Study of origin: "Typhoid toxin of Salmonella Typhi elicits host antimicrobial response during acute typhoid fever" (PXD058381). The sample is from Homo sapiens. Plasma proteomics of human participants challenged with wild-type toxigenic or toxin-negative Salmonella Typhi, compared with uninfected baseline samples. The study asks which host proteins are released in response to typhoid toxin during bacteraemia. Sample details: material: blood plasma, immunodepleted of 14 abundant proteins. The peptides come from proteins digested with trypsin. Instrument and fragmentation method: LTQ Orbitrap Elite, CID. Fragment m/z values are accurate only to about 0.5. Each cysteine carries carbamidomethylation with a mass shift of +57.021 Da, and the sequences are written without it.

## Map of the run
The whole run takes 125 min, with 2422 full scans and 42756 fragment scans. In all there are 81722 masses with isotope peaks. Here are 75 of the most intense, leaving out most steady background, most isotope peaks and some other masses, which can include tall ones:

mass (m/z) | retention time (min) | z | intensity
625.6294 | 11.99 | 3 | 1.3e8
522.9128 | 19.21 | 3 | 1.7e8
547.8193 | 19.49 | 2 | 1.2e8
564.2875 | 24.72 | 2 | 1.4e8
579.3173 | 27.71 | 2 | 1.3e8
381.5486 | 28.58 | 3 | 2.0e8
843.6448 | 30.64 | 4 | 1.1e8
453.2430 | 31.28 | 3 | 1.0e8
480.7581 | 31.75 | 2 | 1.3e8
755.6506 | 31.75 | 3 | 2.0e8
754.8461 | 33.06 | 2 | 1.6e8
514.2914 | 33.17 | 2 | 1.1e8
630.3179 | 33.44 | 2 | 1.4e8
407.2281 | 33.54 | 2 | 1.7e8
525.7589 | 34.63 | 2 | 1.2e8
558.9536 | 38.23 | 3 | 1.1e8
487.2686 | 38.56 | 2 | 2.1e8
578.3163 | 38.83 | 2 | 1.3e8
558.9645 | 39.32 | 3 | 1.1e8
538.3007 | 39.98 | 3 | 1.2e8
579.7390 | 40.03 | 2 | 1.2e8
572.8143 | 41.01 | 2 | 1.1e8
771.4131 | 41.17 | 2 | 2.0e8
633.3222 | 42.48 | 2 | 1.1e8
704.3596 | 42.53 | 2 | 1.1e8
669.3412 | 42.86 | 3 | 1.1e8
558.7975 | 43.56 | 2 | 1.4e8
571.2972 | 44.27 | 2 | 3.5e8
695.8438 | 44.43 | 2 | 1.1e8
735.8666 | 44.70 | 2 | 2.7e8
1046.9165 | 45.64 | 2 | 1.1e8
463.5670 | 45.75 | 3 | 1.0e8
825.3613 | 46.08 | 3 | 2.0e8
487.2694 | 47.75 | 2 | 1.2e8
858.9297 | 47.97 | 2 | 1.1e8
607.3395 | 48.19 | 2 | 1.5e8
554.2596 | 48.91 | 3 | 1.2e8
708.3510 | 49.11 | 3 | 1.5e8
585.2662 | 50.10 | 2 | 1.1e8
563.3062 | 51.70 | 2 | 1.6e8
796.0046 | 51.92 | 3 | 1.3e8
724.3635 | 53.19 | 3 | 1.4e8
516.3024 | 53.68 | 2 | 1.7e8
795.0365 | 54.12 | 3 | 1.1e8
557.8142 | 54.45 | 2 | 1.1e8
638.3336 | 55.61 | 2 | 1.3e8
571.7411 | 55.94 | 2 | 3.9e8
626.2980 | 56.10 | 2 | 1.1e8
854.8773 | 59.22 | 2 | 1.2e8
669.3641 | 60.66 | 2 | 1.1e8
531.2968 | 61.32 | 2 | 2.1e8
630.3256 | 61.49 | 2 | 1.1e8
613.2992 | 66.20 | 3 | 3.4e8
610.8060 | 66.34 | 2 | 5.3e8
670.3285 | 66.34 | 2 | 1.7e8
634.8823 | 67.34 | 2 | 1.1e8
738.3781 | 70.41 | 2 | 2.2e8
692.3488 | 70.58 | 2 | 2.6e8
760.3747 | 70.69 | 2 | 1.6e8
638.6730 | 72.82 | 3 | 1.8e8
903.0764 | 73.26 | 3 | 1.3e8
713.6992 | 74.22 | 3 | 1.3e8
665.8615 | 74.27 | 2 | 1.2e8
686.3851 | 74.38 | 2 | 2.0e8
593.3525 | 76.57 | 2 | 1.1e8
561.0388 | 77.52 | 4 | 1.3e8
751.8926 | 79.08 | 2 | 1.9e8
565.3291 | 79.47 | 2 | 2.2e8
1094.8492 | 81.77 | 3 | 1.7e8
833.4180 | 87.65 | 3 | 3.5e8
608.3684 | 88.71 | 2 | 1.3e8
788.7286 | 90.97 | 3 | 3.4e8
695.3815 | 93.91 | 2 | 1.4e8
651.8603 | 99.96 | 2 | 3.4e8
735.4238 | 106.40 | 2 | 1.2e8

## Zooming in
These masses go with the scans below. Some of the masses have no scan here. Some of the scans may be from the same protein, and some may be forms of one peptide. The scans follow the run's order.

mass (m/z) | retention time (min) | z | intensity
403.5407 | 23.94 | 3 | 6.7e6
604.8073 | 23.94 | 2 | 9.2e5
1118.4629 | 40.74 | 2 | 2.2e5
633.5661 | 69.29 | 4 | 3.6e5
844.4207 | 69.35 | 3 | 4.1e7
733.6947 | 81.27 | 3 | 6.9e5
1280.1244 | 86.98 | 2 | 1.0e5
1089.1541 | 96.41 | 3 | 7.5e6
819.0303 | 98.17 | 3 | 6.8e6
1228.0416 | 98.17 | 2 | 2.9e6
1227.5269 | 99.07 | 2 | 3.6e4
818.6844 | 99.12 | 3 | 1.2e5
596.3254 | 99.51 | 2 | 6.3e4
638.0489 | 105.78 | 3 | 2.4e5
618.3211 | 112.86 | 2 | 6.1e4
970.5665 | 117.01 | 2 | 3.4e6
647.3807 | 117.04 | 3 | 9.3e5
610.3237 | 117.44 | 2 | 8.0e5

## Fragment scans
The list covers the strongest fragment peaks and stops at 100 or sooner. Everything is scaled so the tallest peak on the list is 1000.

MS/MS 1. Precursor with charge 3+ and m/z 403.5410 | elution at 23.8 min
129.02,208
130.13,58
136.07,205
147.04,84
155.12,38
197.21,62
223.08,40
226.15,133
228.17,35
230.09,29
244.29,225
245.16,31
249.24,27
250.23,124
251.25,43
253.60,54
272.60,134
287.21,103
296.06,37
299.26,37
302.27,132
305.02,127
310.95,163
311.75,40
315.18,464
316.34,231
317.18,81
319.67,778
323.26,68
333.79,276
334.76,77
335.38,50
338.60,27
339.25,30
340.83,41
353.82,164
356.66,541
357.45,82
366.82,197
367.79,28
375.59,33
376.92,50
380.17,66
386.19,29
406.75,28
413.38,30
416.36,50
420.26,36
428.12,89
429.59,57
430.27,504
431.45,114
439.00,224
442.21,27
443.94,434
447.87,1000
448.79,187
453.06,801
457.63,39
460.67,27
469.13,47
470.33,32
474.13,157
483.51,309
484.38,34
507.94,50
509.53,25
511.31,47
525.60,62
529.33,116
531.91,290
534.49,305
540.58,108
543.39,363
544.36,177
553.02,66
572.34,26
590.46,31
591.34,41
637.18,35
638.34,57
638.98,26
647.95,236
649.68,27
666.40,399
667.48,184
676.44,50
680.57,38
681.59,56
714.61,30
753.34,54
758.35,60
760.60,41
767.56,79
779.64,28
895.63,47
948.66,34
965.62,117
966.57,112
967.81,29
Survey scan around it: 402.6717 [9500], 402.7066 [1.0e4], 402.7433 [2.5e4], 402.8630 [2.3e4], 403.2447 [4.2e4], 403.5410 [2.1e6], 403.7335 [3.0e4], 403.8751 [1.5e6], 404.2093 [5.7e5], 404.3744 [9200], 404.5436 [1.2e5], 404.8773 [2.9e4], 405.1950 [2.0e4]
Candidate: (fo)-IYHSHIDAPK
ID confidence: 90%
Peak assignments: 136.07 Imm-Y, 147.04 y1, 226.15 y2-H2O, 244.29 y2, 272.60 y5²⁺, 287.21 b2-H2O, 302.27 y8³⁺, 315.18 y3, 333.79 b5²⁺, 340.83 y6²⁺, 356.66 y9³⁺, 430.27 y4, 431.45 y4 M+1, 439.00 b7-H2O²⁺, 442.21 b3, 443.94 y8-H2O²⁺, 447.87 b7²⁺, 453.06 y8²⁺, 483.51 b8²⁺, 511.31 b4-H2O, 529.33 b4, 531.91 b9²⁺, 534.49 y9²⁺, 543.39 y5, 544.36 y5 M+1, 666.40 b5, 667.48 b5 M+1, 767.56 y7, 965.62 b8

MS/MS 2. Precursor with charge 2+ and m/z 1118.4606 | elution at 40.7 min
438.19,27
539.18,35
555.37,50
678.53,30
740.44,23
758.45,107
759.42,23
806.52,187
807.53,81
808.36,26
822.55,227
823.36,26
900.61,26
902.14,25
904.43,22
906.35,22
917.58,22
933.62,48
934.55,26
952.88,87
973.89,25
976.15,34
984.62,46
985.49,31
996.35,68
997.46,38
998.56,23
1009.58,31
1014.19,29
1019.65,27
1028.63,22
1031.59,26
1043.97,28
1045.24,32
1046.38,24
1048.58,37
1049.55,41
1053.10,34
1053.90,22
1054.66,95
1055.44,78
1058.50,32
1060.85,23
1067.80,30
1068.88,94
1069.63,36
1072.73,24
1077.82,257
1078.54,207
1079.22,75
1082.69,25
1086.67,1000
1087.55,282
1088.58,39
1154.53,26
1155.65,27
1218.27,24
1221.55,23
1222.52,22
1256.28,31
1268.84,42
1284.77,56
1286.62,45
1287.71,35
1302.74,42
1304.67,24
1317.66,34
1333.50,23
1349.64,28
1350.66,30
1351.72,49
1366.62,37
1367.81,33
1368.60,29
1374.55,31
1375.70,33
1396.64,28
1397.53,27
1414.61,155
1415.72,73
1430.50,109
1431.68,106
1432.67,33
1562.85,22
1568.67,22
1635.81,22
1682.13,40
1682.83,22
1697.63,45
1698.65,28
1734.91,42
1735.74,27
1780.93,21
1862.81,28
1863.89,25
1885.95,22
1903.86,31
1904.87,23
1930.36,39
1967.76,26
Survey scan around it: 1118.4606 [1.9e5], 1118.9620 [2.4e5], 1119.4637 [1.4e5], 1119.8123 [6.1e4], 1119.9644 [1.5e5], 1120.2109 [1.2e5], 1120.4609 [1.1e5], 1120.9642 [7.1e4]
Candidate: MHSM(ox)NGFM(ox)YGNQPGLTMCK
ID confidence: 85%
Alternative assignments: MHSMNGFM(ox)YGNQPGLTM(ox)CK (prob. 10%); M(ox)HSMNGFM(ox)YGNQPGLTMCK (prob. 5%)
Peak assignments (best match): 438.19 y3, 539.18 y4, 806.52 y7, 807.53 y7 M+1, 1031.59 y9-NH3, 1048.58 y9, 1430.50 b12, 1431.68 b12 M+1, 1562.85 y13, 1697.63 b15, 1698.65 b15 M+1, 1862.81 y16-H2O, 1967.76 y17

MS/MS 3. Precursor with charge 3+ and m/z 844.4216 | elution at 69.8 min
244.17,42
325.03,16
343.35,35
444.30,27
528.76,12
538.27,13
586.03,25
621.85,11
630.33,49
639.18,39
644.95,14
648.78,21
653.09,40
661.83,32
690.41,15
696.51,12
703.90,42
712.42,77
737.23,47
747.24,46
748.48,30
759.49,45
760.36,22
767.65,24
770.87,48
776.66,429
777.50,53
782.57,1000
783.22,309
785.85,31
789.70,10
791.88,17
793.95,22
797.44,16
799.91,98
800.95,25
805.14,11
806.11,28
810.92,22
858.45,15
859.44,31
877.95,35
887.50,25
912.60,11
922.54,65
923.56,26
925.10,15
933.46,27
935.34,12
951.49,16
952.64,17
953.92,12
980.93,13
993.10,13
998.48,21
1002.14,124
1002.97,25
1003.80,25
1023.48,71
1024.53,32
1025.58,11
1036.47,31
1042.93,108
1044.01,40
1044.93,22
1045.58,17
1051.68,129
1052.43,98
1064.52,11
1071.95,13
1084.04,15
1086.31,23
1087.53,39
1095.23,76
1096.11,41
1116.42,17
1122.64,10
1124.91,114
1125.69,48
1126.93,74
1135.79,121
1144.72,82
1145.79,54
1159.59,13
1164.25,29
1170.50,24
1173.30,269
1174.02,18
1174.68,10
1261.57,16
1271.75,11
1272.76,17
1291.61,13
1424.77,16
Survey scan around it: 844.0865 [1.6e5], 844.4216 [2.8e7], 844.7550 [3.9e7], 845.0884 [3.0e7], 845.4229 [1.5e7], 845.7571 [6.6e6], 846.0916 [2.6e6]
Candidate: SVPPSASHVAPTETFTYEWTVPK
ID confidence: 99%
Peak assignments: 244.17 y2, 343.35 y3, 444.30 y4, 630.33 y5, 759.49 y6, 760.36 y6 M+1, 776.66 y21-H2O³⁺, 782.57 y21³⁺, 799.91 y13²⁺, 922.54 y7, 923.56 y7 M+1, 933.46 b10, 1023.48 y8, 1024.53 y8 M+1, 1095.23 b20²⁺, 1124.91 y20²⁺, 1135.79 b21-H2O²⁺, 1144.72 b21²⁺, 1170.50 y9, 1173.30 y21²⁺

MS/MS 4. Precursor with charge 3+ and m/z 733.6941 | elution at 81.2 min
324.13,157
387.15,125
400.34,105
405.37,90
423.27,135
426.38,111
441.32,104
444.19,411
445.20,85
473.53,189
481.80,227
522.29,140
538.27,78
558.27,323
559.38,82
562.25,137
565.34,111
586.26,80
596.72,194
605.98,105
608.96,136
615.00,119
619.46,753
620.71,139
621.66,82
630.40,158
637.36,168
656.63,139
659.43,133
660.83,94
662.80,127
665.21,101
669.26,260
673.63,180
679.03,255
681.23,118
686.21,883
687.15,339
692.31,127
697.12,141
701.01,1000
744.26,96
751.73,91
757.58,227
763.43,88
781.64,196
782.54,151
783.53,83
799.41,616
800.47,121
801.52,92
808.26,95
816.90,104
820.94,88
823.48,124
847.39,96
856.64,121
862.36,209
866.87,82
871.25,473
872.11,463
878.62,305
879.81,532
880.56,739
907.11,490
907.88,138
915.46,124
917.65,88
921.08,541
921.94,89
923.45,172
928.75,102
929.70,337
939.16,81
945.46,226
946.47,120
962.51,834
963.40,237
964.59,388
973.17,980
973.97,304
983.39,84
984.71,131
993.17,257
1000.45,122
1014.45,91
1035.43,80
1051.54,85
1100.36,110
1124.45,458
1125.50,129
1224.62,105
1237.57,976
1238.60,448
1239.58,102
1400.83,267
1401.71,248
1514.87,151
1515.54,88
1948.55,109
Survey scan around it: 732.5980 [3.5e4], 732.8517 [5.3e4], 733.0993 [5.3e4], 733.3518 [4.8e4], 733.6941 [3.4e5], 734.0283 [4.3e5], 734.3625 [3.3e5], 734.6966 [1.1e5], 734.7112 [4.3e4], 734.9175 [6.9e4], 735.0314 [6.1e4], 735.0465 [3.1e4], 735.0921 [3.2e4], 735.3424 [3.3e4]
Candidate: (fo)-LISVDTEHSNIYLQNGPDR
ID confidence: 70%
Alternative assignments: other (prob. 30%)
Peak assignments: 324.13 b3-H2O, 387.15 y3, 400.34 y7²⁺, 423.27 b4-H2O, 441.32 b4, 444.19 y4, 445.20 y4 M+1, 481.80 y8²⁺, 558.27 y5, 559.38 y5 M+1, 619.46 b11²⁺, 669.26 y6-NH3, 686.21 y6, 687.15 y6 M+1, 701.01 b12²⁺, 757.58 b13²⁺, 799.41 y7, 800.47 y7 M+1, 878.62 b15²⁺, 879.81 y15²⁺, 907.11 b16²⁺, 923.45 b8, 929.70 y16²⁺, 945.46 y8-NH3, 946.47 y8-NH3 M+1, 962.51 y8, 963.40 y8 M+1, 973.17 y17²⁺, 1124.45 b10, 1125.50 b10 M+1, 1237.57 b11, 1238.60 b11 M+1

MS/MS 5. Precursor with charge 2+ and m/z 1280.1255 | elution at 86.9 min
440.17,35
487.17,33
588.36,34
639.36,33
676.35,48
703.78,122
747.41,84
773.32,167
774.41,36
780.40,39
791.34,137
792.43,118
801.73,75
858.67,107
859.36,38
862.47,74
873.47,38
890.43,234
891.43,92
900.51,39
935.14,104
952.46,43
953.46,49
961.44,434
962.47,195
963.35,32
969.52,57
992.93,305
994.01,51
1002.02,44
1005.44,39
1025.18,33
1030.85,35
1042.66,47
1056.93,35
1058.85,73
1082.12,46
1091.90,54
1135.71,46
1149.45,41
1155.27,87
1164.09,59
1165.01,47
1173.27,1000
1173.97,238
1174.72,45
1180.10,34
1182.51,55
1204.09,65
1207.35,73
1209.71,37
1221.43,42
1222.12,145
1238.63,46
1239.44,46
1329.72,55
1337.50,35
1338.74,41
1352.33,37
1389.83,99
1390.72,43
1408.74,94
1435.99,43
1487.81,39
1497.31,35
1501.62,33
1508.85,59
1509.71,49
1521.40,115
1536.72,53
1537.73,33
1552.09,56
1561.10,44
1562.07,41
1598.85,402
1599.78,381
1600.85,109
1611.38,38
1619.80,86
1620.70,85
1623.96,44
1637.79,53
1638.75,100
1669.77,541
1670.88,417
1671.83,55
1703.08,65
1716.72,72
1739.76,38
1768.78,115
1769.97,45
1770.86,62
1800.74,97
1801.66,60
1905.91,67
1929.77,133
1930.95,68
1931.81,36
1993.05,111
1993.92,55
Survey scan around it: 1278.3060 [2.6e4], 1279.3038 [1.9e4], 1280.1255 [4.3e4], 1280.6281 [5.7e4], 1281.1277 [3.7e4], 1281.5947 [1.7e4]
Candidate: (fo)-SVPPSASHVAPTETFTYEWTVPK
ID confidence: 55%
Alternative assignments: S(fo)VPPSASHVAPTETFTYEWTVPK (prob. 30%); other (prob. 15%)
Peak assignments (best match): 773.32 b8-H2O, 774.41 b8-H2O M+1, 791.34 b8, 862.47 a9, 890.43 b9, 891.43 b9 M+1, 953.46 y16²⁺, 961.44 b10, 962.47 b10 M+1, 1005.44 y8-H2O, 1173.27 y21²⁺, 1389.83 b14, 1390.72 b14 M+1, 1501.62 y12, 1536.72 b15, 1537.73 b15 M+1, 1598.85 y13, 1599.78 y13 M+1, 1619.80 b16-H2O, 1620.70 b16-H2O M+1, 1637.79 b16, 1669.77 y14, 1670.88 y14 M+1, 1768.78 y15, 1769.97 y15 M+1, 1800.74 b17, 1801.66 b17 M+1, 1905.91 y16, 1929.77 b18, 1930.95 b18 M+1, 1993.05 y17, 1993.92 y17 M+1

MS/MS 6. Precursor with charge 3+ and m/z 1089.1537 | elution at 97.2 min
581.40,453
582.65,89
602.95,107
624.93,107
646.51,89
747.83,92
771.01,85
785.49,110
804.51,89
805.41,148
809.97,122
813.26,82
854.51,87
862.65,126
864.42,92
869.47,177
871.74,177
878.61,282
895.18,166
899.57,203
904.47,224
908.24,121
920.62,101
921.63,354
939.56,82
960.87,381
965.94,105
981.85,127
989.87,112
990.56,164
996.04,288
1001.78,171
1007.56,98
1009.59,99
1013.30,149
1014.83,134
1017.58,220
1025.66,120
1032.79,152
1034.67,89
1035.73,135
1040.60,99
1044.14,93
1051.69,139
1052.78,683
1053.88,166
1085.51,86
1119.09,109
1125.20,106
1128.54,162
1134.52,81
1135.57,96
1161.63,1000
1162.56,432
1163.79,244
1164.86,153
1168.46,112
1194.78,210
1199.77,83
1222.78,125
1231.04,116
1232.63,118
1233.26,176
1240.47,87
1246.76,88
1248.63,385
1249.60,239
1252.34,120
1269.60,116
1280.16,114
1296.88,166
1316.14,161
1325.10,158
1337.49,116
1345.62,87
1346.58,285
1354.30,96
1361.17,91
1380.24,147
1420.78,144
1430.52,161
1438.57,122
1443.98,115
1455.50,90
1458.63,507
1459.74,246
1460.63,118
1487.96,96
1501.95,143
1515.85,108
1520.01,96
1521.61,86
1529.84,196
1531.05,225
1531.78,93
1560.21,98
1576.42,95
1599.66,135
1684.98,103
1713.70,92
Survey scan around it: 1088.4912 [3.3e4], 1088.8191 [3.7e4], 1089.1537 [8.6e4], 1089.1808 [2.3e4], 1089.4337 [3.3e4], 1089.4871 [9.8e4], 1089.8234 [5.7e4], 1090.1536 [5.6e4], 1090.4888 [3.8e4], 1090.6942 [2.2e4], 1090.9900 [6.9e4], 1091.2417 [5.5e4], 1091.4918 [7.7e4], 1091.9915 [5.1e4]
Candidate: VYPGEQYTYMLLATEEQSPGEGDGNCVTR picked at isotope +1
ID confidence: 40%
Alternative assignments: VYPGEQYTYMLLATEEQ(deam)SPGEGDGNCVTR (prob. 40%); other (prob. 20%)
Peak assignments (best match): 581.40 y11²⁺, 878.61 y8, 960.87 y18²⁺, 1007.56 y9, 1052.78 b18²⁺, 1161.63 y11, 1162.56 y11 M+1, 1222.78 b22²⁺, 1232.63 b10, 1248.63 y12, 1249.60 y12 M+1, 1280.16 b23²⁺, 1345.62 b11, 1458.63 b12, 1459.74 b12 M+1, 1501.95 y27²⁺, 1529.84 b13

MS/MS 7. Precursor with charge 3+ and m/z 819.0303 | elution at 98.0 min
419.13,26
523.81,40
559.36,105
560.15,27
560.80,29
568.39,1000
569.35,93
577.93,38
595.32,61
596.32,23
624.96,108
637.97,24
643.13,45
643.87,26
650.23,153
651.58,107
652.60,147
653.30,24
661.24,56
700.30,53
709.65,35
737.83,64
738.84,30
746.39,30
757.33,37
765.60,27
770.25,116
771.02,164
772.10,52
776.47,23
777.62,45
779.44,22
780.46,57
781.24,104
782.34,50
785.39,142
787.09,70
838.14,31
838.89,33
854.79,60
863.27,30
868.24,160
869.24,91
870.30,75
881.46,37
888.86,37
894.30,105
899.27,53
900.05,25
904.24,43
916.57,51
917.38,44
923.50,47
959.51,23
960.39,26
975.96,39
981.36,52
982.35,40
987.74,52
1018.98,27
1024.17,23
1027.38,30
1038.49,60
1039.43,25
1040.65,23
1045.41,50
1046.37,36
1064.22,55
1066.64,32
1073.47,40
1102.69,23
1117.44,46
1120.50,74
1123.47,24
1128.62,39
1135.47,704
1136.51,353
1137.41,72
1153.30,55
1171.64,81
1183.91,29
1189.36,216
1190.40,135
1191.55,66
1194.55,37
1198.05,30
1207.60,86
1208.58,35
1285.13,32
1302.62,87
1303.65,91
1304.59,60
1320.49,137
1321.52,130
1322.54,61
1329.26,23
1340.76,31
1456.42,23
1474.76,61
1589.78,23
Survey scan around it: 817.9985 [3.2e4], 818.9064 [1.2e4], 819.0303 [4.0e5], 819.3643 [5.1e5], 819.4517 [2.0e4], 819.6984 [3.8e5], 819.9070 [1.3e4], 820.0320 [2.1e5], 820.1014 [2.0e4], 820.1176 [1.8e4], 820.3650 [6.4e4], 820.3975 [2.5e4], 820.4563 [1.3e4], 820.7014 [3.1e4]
Candidate: MYSVNGYTFGSLPGLSMCAEDR
ID confidence: 99%
Peak assignments: 419.13 y3, 568.39 y10²⁺, 624.96 y11²⁺, 650.23 y5, 770.25 y14²⁺, 781.24 y6, 782.34 y6 M+1, 785.39 b15-H2O²⁺, 868.24 y7, 869.24 y7 M+1, 894.30 b17-H2O²⁺ or y16-NH3²⁺, 981.36 y8, 982.35 y8 M+1, 1038.49 y9, 1039.43 y9 M+1, 1045.41 b9-H2O, 1117.44 y10-H2O, 1120.50 b10, 1135.47 y10, 1136.51 y10 M+1, 1189.36 b11-H2O, 1190.40 b11-H2O M+1, 1207.60 b11, 1208.58 b11 M+1, 1302.62 b12-H2O, 1320.49 b12, 1321.52 b12 M+1, 1474.76 b14

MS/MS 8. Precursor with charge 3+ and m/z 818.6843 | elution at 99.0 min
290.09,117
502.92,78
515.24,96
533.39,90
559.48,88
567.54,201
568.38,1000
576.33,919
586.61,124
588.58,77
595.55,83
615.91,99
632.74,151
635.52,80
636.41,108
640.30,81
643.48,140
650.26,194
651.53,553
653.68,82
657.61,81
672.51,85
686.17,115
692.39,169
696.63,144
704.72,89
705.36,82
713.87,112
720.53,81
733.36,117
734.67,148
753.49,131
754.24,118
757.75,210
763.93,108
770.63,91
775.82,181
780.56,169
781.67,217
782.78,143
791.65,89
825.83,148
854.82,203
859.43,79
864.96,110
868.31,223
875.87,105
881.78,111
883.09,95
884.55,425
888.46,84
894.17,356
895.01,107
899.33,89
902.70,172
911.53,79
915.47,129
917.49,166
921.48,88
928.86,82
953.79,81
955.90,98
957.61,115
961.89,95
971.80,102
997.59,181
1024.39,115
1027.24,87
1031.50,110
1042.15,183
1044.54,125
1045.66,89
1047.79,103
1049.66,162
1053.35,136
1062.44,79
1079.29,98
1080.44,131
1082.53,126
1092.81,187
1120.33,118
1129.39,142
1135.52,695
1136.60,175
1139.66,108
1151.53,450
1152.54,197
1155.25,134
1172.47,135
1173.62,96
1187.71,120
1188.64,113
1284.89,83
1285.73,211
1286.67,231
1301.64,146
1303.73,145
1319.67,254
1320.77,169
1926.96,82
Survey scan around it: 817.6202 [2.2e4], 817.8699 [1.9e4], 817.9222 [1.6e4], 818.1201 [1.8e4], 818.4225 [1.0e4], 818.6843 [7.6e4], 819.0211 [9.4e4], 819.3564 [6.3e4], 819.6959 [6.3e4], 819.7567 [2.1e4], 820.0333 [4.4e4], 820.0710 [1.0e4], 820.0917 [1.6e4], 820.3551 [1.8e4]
Candidate: MYSVN(-nh3)GYTFGSLPGLSM(ox)CAEDR
ID confidence: 20%
Alternative assignments: MYSVN(-nh3)GYTFGSLP(ox)GLSMCAEDR (prob. 20%); other (prob. 60%)
Peak assignments (best match): 290.09 y2, 576.33 y10²⁺, 632.74 y11²⁺, 635.52 b6, 643.48 b12-H2O²⁺, 650.26 y5, 720.53 b14-H2O²⁺, 884.55 y7, 894.17 b17-H2O²⁺, 899.33 b8, 997.59 y8, 1080.44 y20²⁺, 1151.53 y10, 1152.54 y10 M+1, 1303.73 b12

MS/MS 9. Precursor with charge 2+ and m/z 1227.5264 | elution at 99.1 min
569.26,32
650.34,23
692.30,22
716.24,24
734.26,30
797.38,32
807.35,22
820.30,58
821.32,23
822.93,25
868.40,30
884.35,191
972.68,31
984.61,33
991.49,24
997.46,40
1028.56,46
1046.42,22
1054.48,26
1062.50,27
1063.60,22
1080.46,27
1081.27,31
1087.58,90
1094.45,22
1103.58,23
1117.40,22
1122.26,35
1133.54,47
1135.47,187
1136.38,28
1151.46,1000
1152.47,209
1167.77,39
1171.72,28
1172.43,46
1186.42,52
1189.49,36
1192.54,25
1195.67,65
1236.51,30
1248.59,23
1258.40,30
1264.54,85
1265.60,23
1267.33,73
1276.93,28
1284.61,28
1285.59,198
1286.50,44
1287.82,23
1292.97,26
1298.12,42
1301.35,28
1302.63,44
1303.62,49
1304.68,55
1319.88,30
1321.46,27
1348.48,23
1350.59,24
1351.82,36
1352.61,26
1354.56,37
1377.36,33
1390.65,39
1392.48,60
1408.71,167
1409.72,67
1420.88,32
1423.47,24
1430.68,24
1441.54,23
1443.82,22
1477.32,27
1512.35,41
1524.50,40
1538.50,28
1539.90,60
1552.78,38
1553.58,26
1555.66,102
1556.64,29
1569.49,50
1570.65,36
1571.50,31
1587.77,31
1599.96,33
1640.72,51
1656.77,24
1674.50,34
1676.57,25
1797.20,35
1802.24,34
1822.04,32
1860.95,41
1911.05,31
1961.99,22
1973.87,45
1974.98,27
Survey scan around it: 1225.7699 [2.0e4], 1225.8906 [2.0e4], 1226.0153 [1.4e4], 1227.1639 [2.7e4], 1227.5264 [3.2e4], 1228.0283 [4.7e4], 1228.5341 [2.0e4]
Candidate: MYSVN(-nh3)GYTFGSLPGLSM(ox)CAEDR
ID confidence: 70%
Alternative assignments: other (prob. 30%)
Peak assignments: 650.34 y5, 797.38 y6, 884.35 y7, 997.46 y8, 1046.42 b9, 1054.48 y9, 1103.58 b10, 1133.54 y10-H2O, 1151.46 y10, 1152.47 y10 M+1, 1172.43 b11-H2O, 1264.54 y11, 1265.60 y11 M+1, 1285.59 b12-H2O, 1303.62 b12, 1390.65 y13-H2O, 1408.71 y13, 1409.72 y13 M+1, 1552.78 b15-H2O, 1553.58 b15-H2O M+1, 1555.66 y14, 1556.64 y14 M+1, 1640.72 b16-NH3, 1656.77 y15, 1973.87 y18, 1974.98 y18 M+1

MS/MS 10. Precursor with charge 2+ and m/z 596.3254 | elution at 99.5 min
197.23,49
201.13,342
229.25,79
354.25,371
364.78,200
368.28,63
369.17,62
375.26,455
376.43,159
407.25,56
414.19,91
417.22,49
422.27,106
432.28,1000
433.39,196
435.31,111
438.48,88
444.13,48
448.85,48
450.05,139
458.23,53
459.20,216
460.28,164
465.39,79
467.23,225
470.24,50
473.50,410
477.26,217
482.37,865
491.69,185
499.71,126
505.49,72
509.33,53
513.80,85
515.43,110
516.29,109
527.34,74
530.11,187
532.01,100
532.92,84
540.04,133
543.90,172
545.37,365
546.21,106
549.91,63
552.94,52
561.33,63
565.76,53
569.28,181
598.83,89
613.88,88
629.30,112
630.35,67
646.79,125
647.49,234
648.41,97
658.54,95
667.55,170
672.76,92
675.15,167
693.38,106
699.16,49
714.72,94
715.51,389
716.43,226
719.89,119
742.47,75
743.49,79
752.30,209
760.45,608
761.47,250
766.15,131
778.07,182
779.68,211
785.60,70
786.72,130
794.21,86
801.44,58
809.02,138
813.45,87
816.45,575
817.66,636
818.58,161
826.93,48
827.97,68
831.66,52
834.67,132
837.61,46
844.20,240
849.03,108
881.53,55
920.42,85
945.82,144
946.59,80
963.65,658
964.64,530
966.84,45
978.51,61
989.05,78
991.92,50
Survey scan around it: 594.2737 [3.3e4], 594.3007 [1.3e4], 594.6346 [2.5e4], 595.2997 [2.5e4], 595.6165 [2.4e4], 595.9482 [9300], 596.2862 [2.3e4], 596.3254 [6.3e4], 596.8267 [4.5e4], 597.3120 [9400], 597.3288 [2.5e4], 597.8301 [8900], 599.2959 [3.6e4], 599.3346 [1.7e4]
Candidate: DIFTGLIGPMK
ID confidence: 99%
Peak assignments: 201.13 a2, 229.25 b2, 375.26 y3, 376.43 y3 M+1, 432.28 y4, 433.39 y4 M+1, 459.20 b4-H2O, 477.26 b4, 482.37 y9²⁺, 527.34 y5-H2O, 545.37 y5, 546.21 y5 M+1, 629.30 b6-H2O, 647.49 b6, 648.41 b6 M+1, 658.54 y6, 715.51 y7, 716.43 y7 M+1, 742.47 b7-H2O, 760.45 b7, 761.47 b7 M+1, 816.45 y8, 963.65 y9

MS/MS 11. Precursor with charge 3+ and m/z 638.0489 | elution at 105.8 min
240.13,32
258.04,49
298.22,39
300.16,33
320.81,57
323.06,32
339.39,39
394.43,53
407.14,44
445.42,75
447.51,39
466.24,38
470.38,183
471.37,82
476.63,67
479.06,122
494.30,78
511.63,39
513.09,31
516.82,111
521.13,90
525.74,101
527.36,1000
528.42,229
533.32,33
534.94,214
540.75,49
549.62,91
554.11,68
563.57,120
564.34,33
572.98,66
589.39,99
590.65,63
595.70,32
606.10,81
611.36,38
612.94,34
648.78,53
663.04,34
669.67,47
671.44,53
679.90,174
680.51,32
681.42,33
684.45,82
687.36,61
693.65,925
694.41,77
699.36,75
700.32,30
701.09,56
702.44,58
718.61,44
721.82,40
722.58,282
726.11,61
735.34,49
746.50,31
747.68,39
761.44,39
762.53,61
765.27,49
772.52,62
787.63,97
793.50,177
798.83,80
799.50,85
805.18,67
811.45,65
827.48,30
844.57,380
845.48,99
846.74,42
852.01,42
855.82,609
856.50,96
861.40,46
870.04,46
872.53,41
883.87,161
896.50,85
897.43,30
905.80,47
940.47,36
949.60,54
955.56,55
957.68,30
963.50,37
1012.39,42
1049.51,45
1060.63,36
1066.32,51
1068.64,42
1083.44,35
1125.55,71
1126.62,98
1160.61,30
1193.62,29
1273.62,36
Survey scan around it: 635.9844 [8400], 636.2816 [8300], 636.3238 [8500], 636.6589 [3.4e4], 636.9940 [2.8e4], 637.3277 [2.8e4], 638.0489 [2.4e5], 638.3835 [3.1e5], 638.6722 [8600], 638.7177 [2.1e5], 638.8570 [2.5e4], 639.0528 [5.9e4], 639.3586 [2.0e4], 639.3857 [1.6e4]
Candidate: TTIEKPVWLGFLGPIIK
ID confidence: 99%
Peak assignments: 298.22 b3-H2O, 470.38 y4, 525.74 b9-H2O²⁺, 527.36 y5, 528.42 y5 M+1, 534.94 b9²⁺, 563.57 b10²⁺, 684.45 b12-H2O²⁺, 693.65 b12²⁺, 787.63 y7, 798.83 y14²⁺, 844.57 y8, 845.48 y8 M+1, 855.82 y15²⁺, 883.87 b16²⁺, 955.56 b8, 957.68 y9, 1068.64 b9, 1125.55 b10, 1126.62 y10-NH3

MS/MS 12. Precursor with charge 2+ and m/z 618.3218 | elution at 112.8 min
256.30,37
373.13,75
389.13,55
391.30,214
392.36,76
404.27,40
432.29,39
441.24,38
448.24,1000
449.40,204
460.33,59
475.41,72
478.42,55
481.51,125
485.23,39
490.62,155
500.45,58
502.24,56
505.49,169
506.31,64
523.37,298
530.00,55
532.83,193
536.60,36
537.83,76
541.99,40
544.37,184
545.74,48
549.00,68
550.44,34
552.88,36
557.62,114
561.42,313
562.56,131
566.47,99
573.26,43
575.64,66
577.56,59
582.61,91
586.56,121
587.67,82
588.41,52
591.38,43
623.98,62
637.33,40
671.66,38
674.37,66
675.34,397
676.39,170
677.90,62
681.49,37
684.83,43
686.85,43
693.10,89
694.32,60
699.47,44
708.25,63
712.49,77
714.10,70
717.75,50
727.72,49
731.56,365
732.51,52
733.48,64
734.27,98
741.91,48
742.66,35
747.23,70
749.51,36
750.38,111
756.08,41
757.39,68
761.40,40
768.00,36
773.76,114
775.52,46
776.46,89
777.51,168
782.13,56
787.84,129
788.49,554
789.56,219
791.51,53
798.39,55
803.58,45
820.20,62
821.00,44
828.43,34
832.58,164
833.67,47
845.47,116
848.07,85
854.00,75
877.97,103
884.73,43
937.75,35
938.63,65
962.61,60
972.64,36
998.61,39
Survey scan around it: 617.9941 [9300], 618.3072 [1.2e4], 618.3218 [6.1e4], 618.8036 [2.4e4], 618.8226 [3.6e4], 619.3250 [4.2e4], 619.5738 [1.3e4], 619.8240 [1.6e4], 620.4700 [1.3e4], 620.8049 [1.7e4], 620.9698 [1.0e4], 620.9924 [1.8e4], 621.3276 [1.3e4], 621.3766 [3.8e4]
Candidate: (fo)-DIFTGLIGPM(ox)K
ID confidence: 85%
Alternative assignments: other (prob. 15%)
Peak assignments: 391.30 y3, 392.36 y3 M+1, 404.27 b3, 448.24 y4, 449.40 y4 M+1, 490.62 y9²⁺, 505.49 b4, 506.31 b4 M+1, 544.37 b5-H2O or y5-NH3, 561.42 y5, 562.56 y5 M+1, 675.34 b6, 676.39 b6 M+1, 731.56 y7, 732.51 y7 M+1, 788.49 b7, 789.56 b7 M+1, 832.58 y8, 833.67 y8 M+1, 845.47 b8

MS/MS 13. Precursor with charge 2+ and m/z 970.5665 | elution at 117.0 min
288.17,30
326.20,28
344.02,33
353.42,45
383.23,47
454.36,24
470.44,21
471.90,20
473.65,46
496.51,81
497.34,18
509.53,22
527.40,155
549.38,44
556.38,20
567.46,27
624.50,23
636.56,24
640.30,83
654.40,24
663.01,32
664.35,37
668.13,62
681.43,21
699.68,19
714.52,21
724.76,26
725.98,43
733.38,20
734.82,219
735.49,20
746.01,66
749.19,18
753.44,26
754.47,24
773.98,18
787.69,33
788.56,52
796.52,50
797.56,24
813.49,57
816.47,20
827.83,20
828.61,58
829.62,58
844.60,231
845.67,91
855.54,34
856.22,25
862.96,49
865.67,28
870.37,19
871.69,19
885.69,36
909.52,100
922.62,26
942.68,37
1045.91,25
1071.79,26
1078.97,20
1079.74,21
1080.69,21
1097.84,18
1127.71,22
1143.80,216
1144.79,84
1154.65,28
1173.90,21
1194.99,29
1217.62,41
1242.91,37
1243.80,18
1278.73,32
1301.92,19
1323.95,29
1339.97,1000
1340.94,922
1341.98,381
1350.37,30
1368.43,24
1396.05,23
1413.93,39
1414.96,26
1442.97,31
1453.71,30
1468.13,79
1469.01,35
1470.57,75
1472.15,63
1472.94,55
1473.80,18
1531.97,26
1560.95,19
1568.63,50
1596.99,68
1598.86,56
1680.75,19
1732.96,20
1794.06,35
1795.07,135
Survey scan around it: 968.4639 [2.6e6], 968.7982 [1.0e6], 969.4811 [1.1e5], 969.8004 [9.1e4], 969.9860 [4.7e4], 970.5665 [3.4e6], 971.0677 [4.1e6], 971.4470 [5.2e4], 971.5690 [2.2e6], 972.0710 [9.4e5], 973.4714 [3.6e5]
Compared with scan 11, this peptide measures about 27.99 Da heavier. Recurring here: scan 11's y4, y5, y7 and y8.
Candidate: (fo)-TTIEKPVWLGFLGPIIK
ID confidence: 80%
Alternative assignments: other (prob. 20%)
Peak assignments: 326.20 b3-H2O, 470.44 y4, 527.40 y5, 640.30 y6, 681.43 b6-NH3, 734.82 y13²⁺, 787.69 y7, 844.60 y8, 845.67 y8 M+1, 1079.74 b9-NH3, 1143.80 y10, 1144.79 y10 M+1, 1242.91 y11, 1243.80 y11 M+1, 1339.97 y12, 1340.94 y12 M+1, 1413.93 b12, 1414.96 b12 M+1, 1596.99 y14

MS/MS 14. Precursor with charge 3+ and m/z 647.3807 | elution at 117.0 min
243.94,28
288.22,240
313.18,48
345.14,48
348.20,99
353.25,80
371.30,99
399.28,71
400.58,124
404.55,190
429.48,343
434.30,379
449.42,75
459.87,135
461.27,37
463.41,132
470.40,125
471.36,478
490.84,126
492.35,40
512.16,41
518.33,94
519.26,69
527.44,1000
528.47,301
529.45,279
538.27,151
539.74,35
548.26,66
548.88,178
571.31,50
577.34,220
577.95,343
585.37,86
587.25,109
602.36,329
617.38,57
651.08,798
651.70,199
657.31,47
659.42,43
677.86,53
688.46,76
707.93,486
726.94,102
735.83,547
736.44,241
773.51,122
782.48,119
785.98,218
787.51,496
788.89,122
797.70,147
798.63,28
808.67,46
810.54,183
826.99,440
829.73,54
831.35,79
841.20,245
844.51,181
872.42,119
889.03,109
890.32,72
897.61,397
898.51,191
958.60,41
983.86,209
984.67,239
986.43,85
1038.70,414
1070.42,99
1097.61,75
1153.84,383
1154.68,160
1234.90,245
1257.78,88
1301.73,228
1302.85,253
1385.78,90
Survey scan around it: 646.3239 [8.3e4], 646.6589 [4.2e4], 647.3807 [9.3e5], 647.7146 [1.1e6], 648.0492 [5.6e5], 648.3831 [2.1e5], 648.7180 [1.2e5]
Compared with scan 11, the neutral mass is about 28.00 Da heavier. Shared peaks include that scan's y4, y5, y7 and y8. Moved by the same mass, divided by the ion's charge: that scan's b9²⁺ to 548.88, b10 to 1153.84, b10²⁺ to 577.34, b16²⁺ to 897.61.
Candidate: (fo)-TTIEKPVWLGFLGPIIK
ID confidence: 85%
Alternative assignments: other (prob. 15%)
Peak assignments: 399.28 b7²⁺, 470.40 y4, 492.35 b8²⁺, 527.44 y5, 528.47 y5 M+1, 548.88 b9²⁺, 577.34 b10²⁺, 651.08 b11²⁺, 726.94 b13-H2O²⁺, 735.83 b13²⁺, 787.51 y7, 841.20 b15²⁺, 844.51 y8, 897.61 b16²⁺, 1153.84 b10, 1154.68 b10 M+1

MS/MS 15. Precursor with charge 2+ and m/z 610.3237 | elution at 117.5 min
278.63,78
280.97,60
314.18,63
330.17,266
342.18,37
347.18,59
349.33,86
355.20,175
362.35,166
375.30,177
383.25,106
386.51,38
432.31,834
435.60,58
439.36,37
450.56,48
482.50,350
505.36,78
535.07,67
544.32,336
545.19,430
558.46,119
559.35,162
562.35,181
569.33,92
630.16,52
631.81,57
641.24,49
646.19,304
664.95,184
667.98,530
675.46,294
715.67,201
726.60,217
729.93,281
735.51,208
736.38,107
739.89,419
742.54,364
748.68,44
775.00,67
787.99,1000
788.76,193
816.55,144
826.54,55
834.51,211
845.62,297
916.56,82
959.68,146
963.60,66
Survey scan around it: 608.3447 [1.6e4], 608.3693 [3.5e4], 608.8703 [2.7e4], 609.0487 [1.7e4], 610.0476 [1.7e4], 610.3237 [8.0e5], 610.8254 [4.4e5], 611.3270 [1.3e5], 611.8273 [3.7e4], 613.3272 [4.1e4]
Compared with scan 12, this peptide measures about 16.00 Da lighter. Shared peaks include that scan's b4, b6 and b8. Moved by the same mass: scan 12's y3 to 375.30, y4 to 432.31, y5 to 545.19, y7 to 715.67, y8 to 816.55.
Candidate: (fo)-DIFTGLIGPMK
ID confidence: 85%
Alternative assignments: other (prob. 15%)
Peak assignments: 375.30 y3, 432.31 y4, 482.50 y9²⁺, 505.36 b4, 544.32 b5-H2O, 545.19 y5, 562.35 b5, 675.46 b6, 715.67 y7, 816.55 y8, 845.62 b8, 963.60 y9

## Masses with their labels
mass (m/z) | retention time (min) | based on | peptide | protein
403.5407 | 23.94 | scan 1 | (fo)-IYHSHIDAPK | CP
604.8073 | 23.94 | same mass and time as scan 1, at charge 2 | (fo)-IYHSHIDAPK | CP
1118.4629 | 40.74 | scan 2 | MHSM(ox)NGFM(ox)YGNQPGLTMCK (site uncertain) | CP
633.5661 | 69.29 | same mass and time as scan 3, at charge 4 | SVPPSASHVAPTETFTYEWTVPK | CP
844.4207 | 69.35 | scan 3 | SVPPSASHVAPTETFTYEWTVPK | CP
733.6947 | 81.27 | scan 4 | (fo)-LISVDTEHSNIYLQNGPDR (uncertain) | CP, if the peptide is right
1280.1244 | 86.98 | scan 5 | (fo)-SVPPSASHVAPTETFTYEWTVPK (site uncertain) | CP
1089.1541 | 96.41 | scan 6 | VYPGEQYTYMLLATEEQSPGEGDGNCVTR picked at isotope +1 (only a guess) | CP, if the peptide is right
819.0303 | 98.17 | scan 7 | MYSVNGYTFGSLPGLSMCAEDR | CP
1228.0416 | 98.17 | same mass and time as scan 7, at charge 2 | MYSVNGYTFGSLPGLSMCAEDR | CP
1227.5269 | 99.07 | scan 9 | MYSVN(-nh3)GYTFGSLPGLSM(ox)CAEDR (uncertain) | CP, if the peptide is right
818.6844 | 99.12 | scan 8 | MYSVN(-nh3)GYTFGSLPGLSM(ox)CAEDR (only a guess) | CP, if the peptide is right
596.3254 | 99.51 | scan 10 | DIFTGLIGPMK | CP
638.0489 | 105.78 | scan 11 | TTIEKPVWLGFLGPIIK | CP
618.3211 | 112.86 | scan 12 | (fo)-DIFTGLIGPM(ox)K | CP
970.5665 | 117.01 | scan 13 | (fo)-TTIEKPVWLGFLGPIIK (uncertain) | CP, if the peptide is right
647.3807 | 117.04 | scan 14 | (fo)-TTIEKPVWLGFLGPIIK | CP
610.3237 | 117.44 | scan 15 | (fo)-DIFTGLIGPMK | CP

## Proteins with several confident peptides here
- Scans 1, 2, 3, 5, 7, 10, 11, 12, 14 and 15: 6 peptides of Ceruloplasmin (CP, P00450). These scans cover residues 82-98, 178-187, 259-280, 501-523, 548-558 and 620-638 of its 1065 residues. Scans 4, 6, 8, 9 and 13 may belong here too.